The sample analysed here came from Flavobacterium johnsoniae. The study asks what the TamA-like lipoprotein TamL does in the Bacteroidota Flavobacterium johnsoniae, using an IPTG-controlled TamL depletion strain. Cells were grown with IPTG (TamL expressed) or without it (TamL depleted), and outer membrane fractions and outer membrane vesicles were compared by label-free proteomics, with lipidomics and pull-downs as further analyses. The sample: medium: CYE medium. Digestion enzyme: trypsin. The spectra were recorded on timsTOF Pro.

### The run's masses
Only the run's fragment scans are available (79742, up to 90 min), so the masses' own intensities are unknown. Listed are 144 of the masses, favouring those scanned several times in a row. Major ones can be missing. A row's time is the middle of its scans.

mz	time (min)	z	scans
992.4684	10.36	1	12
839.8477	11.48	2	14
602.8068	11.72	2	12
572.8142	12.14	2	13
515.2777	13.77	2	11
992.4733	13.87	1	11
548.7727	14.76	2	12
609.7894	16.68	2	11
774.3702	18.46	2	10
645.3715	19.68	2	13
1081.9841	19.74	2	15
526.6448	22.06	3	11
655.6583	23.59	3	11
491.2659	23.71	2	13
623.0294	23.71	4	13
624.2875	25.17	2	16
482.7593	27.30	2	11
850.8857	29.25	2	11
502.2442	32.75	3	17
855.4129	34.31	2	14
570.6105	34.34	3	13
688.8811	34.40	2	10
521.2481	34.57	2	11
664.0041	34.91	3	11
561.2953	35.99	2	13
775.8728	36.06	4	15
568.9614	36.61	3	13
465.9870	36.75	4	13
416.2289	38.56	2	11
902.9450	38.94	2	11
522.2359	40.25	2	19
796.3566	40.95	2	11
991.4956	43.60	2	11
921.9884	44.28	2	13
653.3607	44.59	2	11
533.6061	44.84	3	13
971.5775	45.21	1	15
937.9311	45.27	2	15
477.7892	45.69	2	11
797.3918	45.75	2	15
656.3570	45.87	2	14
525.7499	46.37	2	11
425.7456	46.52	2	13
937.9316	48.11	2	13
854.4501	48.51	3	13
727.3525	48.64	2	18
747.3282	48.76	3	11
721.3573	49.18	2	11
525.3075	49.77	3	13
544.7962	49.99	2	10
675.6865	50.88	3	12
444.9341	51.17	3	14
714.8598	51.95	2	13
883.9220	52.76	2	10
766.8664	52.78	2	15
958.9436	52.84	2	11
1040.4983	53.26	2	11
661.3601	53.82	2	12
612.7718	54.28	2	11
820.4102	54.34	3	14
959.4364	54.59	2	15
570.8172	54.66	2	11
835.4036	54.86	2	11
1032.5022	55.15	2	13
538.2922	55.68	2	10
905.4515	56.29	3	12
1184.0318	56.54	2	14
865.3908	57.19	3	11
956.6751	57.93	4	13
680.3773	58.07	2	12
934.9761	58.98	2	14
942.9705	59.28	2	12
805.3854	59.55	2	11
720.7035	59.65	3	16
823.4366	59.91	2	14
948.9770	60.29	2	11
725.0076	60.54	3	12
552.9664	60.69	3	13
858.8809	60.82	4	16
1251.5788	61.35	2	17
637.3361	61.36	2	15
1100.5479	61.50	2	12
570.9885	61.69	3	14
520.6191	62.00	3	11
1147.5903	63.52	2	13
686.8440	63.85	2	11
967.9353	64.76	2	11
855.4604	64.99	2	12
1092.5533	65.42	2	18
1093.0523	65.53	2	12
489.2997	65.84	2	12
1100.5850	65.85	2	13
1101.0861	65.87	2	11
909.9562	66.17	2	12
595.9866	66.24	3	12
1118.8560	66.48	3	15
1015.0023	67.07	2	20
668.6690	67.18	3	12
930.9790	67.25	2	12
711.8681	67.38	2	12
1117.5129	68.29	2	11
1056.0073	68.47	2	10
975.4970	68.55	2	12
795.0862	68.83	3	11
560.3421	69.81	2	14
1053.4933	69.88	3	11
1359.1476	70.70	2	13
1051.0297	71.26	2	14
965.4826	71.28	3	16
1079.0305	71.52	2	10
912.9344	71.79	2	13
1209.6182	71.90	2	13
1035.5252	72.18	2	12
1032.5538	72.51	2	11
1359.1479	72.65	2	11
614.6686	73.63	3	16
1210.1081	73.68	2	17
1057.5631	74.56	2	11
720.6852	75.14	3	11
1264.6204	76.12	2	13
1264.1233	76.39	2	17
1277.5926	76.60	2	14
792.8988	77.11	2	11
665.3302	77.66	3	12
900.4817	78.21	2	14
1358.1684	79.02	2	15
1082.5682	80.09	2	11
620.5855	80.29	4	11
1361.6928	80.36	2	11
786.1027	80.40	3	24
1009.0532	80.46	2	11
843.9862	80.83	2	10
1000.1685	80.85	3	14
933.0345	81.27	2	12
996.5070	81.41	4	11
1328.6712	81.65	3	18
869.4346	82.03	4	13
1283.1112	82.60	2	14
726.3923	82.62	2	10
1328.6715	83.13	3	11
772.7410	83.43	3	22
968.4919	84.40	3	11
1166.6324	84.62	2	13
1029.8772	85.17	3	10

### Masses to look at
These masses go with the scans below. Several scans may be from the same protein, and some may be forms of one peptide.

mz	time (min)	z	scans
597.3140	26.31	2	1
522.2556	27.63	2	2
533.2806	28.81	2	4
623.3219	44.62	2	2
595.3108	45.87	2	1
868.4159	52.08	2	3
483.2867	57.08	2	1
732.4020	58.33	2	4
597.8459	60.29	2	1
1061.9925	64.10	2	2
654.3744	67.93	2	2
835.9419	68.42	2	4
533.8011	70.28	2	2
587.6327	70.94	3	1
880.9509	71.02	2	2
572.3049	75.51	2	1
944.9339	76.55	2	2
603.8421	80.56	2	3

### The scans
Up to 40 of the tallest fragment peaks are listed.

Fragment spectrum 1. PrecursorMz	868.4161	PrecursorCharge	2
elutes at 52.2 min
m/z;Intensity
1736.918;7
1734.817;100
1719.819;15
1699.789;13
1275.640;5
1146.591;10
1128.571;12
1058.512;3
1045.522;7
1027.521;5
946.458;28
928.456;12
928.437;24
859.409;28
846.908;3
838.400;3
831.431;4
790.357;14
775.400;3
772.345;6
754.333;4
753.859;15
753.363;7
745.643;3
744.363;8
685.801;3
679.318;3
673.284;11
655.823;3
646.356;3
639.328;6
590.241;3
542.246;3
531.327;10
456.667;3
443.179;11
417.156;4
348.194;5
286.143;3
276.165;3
Proposed sequence: no confident match

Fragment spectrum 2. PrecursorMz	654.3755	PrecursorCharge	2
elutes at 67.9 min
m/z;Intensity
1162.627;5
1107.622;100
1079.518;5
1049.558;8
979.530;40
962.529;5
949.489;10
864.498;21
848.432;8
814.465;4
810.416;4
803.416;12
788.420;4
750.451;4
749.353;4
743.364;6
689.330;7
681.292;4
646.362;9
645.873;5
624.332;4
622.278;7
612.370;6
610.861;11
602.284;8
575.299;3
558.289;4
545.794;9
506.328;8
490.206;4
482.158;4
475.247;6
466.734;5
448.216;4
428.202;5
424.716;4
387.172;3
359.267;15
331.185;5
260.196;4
Proposed sequence: SIKDNMLFVLK [very strong]
Assignments:
260.196 → y2
359.267 → y3
466.734 → b8-NH3++
475.247 → b8++
506.328 → y4
545.794 → y9-NH3++
558.289 → b5
610.861 → y10++
645.873 → parent-NH3++
689.330 → b6
750.451 → y6
864.498 → y7
949.489 → b8
979.530 → y8
1107.622 → y9

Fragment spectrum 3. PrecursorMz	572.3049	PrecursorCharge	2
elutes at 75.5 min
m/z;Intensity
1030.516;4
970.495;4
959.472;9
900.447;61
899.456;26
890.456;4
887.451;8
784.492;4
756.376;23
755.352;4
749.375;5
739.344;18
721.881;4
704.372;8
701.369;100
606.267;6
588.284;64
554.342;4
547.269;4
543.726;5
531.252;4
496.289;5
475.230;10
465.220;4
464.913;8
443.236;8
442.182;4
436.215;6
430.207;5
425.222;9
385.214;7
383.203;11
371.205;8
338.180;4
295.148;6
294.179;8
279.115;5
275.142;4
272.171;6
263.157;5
Proposed sequence: unidentified

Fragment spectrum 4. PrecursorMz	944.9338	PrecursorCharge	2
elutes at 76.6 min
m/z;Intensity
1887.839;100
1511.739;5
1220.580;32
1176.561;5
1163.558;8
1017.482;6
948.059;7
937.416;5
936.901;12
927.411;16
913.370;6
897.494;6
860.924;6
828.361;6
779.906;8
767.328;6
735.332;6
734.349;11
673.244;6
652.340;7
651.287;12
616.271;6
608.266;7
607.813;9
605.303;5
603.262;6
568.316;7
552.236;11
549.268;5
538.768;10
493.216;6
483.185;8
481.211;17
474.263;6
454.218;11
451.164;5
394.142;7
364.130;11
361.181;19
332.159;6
Proposed sequence: MSYVSTGGGAMLEMLEGR [strong]
Assignments:
361.181 → y3
364.130 → b3-H2O
474.263 → y4
481.211 → b4
605.303 → y5
651.287 → b6-H2O
734.349 → y6
1163.558 → y11
1220.580 → y12

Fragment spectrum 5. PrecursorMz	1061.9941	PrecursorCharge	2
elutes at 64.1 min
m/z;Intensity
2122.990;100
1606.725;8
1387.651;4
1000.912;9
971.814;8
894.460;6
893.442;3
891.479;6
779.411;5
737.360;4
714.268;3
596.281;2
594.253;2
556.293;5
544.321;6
Proposed sequence: IQFQGYSQDYNGDYLVGR [weak]
Assignments:
556.293 → b5-H2O
737.360 → b6
779.411 → y7
893.442 → y8
1606.725 → y14
2122.990 → parent

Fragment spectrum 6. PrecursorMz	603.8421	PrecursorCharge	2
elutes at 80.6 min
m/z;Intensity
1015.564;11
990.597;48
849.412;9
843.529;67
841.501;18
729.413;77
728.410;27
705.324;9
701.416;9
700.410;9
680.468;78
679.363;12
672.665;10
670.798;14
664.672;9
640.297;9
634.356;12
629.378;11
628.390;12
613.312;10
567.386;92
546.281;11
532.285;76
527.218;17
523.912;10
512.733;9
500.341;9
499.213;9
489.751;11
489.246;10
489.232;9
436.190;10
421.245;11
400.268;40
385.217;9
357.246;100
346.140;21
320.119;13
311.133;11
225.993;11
Proposed sequence: no reliable match

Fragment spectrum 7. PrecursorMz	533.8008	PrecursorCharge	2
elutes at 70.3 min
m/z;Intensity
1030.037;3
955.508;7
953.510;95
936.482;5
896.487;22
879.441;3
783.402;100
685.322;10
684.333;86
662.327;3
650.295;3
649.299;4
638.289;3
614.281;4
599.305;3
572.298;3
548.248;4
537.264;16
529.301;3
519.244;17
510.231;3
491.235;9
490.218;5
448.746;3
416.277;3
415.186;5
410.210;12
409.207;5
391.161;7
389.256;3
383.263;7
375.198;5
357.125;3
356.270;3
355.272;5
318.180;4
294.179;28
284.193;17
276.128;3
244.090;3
Proposed sequence: IGIVFQDFK [very strong]
Assignments:
244.090 → internal QD
284.193 → b3
294.179 → y2
355.272 → a4
375.198 → internal VFQ
383.263 → b4
391.161 → internal FQD
409.207 → y3
448.746 → y7++
537.264 → y4
684.333 → y5
783.402 → y6
896.487 → y7
936.482 → y8-NH3
953.510 → y8

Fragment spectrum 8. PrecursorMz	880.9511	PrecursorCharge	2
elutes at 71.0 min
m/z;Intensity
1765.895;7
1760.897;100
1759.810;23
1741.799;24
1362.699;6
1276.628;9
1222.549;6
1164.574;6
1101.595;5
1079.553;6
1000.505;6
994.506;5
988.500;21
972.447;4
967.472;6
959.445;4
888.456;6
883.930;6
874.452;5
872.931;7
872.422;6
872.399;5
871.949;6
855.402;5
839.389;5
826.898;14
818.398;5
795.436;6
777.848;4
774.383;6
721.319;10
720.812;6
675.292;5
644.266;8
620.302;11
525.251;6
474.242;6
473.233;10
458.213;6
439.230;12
Proposed sequence: AHASTTIIAQFFPNDK [strong]
Assignments:
473.233 → y4
620.302 → y5
795.436 → b8
871.949 → parent-H2O++
872.422 → parent-NH3++
872.931 → parent-NH3++ isotope
1079.553 → y9
1760.897 → parent
Likely interfering peptide: FADVNNIGLEVETNAR, charge 2, m/z 881.45; its peaks: b7 774.383, y7 818.398, y9 988.500, y10 1101.595

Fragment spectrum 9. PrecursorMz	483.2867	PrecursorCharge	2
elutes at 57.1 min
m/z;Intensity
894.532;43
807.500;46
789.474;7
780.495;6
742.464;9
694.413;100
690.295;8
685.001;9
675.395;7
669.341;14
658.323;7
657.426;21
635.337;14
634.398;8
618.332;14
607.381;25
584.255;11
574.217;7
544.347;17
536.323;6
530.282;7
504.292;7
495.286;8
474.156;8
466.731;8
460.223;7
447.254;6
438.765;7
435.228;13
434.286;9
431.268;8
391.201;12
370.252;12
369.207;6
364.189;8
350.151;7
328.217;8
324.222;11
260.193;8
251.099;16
Proposed sequence: ASLSYLALK [very strong]
Assignments:
260.193 → y2
364.189 → internal LSY
438.765 → y8-H2O++
607.381 → y5
635.337 → b6
694.413 → y6
789.474 → y7-H2O
807.500 → y7
894.532 → y8

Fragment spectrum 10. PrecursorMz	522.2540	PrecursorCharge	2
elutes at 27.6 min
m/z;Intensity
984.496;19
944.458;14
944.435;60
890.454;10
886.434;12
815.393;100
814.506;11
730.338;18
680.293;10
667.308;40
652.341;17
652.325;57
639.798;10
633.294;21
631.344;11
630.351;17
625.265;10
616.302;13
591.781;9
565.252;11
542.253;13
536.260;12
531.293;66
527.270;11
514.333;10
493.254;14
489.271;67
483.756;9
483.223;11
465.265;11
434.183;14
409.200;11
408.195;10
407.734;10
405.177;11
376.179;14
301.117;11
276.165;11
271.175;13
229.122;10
Proposed sequence: VEYYINDK [very strong]
Assignments:
229.122 → b2
376.179 → y3
408.195 → y6++
489.271 → y4
652.325 → y5
815.393 → y6
944.435 → y7

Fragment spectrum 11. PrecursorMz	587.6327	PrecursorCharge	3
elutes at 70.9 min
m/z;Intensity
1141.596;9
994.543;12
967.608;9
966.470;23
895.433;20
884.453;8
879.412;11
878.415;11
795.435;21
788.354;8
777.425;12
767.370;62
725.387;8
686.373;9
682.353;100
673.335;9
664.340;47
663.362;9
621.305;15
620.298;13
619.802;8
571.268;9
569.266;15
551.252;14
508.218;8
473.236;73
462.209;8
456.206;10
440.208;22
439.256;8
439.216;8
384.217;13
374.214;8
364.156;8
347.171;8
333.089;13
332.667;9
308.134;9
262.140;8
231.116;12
Same neutral mass as scan 8, in a different charge state and at about the same time. The peaks in common include that scan's b8, y4 and y5.
Proposed sequence: AHASTTIIAQFFPNDK [strong]
Assignments:
262.140 → y2
347.171 → internal AQF
439.216 → y7-H2O++
456.206 → y4-NH3
473.236 → y4
551.252 → b6-H2O
569.266 → b6
620.298 → y5
664.340 → b7-H2O
682.353 → b7
767.370 → y6
777.425 → b8-H2O
795.435 → b8
878.415 → y7-NH3
879.412 → y7-NH3 isotope
895.433 → y7
966.470 → y8
994.543 → b10
1141.596 → b11

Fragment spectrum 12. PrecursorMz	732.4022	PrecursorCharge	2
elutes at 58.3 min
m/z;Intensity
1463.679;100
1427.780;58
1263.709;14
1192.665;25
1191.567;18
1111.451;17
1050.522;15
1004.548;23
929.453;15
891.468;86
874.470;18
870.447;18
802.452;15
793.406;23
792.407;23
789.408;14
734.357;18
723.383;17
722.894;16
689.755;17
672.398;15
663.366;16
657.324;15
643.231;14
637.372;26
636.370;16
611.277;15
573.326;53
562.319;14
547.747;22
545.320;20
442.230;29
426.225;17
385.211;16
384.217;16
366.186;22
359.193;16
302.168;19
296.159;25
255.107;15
Proposed sequence: VTASTIVETVSATGK [very strong]
Assignments:
359.193 → b4
442.230 → b5-H2O
562.319 → y6
573.326 → b6
663.366 → y7
672.398 → b7
723.383 → parent-H2O++
792.407 → y8
793.406 → y8 isotope
891.468 → y9
1004.548 → y10
1192.665 → y12

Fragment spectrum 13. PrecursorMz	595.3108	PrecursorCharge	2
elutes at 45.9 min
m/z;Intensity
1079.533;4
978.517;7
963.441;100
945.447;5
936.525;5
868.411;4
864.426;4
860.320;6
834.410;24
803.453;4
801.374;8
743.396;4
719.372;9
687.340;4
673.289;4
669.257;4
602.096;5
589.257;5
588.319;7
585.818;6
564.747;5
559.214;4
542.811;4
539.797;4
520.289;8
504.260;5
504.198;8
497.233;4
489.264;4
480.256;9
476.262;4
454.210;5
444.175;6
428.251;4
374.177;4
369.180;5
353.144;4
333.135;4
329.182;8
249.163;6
Proposed sequence: LIEDAQMLEK [very strong]
Assignments:
520.289 → y4
719.372 → y6
801.374 → b7
834.410 → y7
945.447 → y8-H2O
963.441 → y8

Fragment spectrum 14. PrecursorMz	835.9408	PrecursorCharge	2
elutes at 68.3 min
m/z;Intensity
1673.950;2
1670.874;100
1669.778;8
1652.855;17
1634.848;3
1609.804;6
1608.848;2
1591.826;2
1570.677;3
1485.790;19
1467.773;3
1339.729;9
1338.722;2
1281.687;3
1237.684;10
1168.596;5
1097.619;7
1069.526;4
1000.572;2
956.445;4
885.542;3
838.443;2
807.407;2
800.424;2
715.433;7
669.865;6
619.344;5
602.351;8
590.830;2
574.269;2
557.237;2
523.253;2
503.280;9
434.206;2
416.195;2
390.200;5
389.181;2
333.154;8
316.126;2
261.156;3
Proposed sequence: IM[+15.9949]KESGAHAVKLEGGK [very weak] or ANFEVLAKWWAAHK [very weak]
Assignments under the best match:
261.156 → y3
390.200 → y4
503.280 → y5
1168.596 → b11
1281.687 → b12
1467.773 → b14

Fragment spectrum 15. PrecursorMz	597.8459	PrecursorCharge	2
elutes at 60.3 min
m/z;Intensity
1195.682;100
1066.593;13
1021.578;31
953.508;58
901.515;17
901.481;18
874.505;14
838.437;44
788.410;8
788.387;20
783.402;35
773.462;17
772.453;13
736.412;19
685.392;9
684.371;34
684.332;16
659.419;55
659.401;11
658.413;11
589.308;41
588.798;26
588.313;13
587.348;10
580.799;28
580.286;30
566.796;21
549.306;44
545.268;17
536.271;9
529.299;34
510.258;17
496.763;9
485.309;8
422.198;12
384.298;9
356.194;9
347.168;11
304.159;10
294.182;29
Against scan 7, the neutral mass is about 128.09 Da heavier. Recurring here: that scan's y2, y5, y6 and y8.
Proposed sequence: KIGIVFQDFK [very strong]
Assignments:
294.182 → y2
684.332 → y5
783.402 → y6
901.515 → b8
953.508 → y8
1066.593 → y9

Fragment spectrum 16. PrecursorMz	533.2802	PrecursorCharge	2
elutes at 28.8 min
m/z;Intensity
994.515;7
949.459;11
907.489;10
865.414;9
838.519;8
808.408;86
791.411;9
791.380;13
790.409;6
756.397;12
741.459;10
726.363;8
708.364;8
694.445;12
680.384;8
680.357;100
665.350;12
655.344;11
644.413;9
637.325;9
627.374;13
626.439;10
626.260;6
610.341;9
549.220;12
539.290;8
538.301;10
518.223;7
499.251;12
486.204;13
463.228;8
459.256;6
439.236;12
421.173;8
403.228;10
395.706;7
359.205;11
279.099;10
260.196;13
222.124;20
Proposed sequence: ASVQAAYDIK [very strong]
Assignments:
260.196 → y2
395.706 → y7-H2O++
680.357 → y6
790.409 → y7-H2O
808.408 → y7
907.489 → y8
994.515 → y9

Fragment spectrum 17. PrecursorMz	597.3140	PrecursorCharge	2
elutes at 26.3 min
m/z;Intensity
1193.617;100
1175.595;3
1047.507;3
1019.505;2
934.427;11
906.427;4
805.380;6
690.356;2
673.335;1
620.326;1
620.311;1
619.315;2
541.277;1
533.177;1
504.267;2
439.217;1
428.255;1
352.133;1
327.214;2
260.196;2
Proposed sequence: RLGEYADEIK [very strong]
Assignments:
260.196 → y2
327.214 → b3
504.267 → y4
619.315 → b5
673.335 → b6-NH3
690.356 → b6
805.380 → b7
906.427 → y8-H2O
934.427 → b8
1019.505 → y9-H2O
1047.507 → b9
1193.617 → parent

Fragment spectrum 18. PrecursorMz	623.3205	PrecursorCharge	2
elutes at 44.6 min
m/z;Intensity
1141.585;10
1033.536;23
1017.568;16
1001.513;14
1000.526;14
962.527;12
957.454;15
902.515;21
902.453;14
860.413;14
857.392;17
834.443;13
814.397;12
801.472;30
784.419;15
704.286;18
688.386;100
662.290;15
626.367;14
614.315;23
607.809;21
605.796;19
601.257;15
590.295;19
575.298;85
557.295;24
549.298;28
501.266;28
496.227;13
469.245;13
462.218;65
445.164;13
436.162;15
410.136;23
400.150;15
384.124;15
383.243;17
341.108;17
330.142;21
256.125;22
Proposed sequence: DNNTLLIADEK [very strong]
Assignments:
330.142 → internal NNT
445.164 → b4
462.218 → y4
557.295 → y5-H2O
575.298 → y5
614.315 → parent-H2O++
688.386 → y6
784.419 → b7
801.472 → y7
902.515 → y8

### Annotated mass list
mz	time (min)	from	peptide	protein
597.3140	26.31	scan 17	RLGEYADEIK	pyrH
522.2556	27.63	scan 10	VEYYINDK	Peptidase M1 membrane alanine aminopeptidase domain-containing protein (A0A1M5J9L9)
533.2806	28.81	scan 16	ASVQAAYDIK	Peptidase M1 membrane alanine aminopeptidase domain-containing protein (A0A1M5J9L9)
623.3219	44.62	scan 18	DNNTLLIADEK	Hypothetical lipoprotein (A5FA36)
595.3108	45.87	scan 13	LIEDAQMLEK	panB
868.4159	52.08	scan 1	not assigned	-
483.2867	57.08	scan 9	ASLSYLALK	Peptidase M1 membrane alanine aminopeptidase domain-containing protein (A0A1M5J9L9)
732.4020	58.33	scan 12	VTASTIVETVSATGK	HlyD family secretion protein (A0A1M6RF54)
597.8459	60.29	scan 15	KIGIVFQDFK	Cell division ATP-binding protein FtsE (A5FHQ2)
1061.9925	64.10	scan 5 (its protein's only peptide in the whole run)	IQFQGYSQDYNGDYLVGR (uncertain)	Uncharacterized protein (A5FJP8), if the peptide is right (rests on one peptide)
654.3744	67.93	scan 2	SIKDNMLFVLK	Cell division ATP-binding protein FtsE (A5FHQ2)
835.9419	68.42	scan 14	IM[+15.9949]KESGAHAVKLEGGK (only a guess)	panB, if the peptide is right
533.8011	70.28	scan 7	IGIVFQDFK	Cell division ATP-binding protein FtsE (A5FHQ2)
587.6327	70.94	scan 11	AHASTTIIAQFFPNDK	pgk
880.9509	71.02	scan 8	AHASTTIIAQFFPNDK	pgk
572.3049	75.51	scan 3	not assigned	-
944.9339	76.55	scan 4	MSYVSTGGGAMLEMLEGR	pgk
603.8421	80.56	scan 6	not assigned	-

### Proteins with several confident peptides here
- Scans 2, 7 and 15: 3 peptides of Cell division ATP-binding protein FtsE (Fjoh_2245, A5FHQ2). These scans cover residues 105-114 and 120-130 of its 249 residues.
- Scans 4, 8 and 11: 2 peptides of Phosphoglycerate kinase (pgk, A0A1M6PP41). These scans cover residues 150-165 and 368-385 of its 395 residues.
- Scans 9, 10 and 16: 3 peptides of Peptidase M1 membrane alanine aminopeptidase domain-containing protein (SAMN05444388_102437, A0A1M5J9L9). These scans cover residues 315-324, 440-447 and 475-483 of its 623 residues.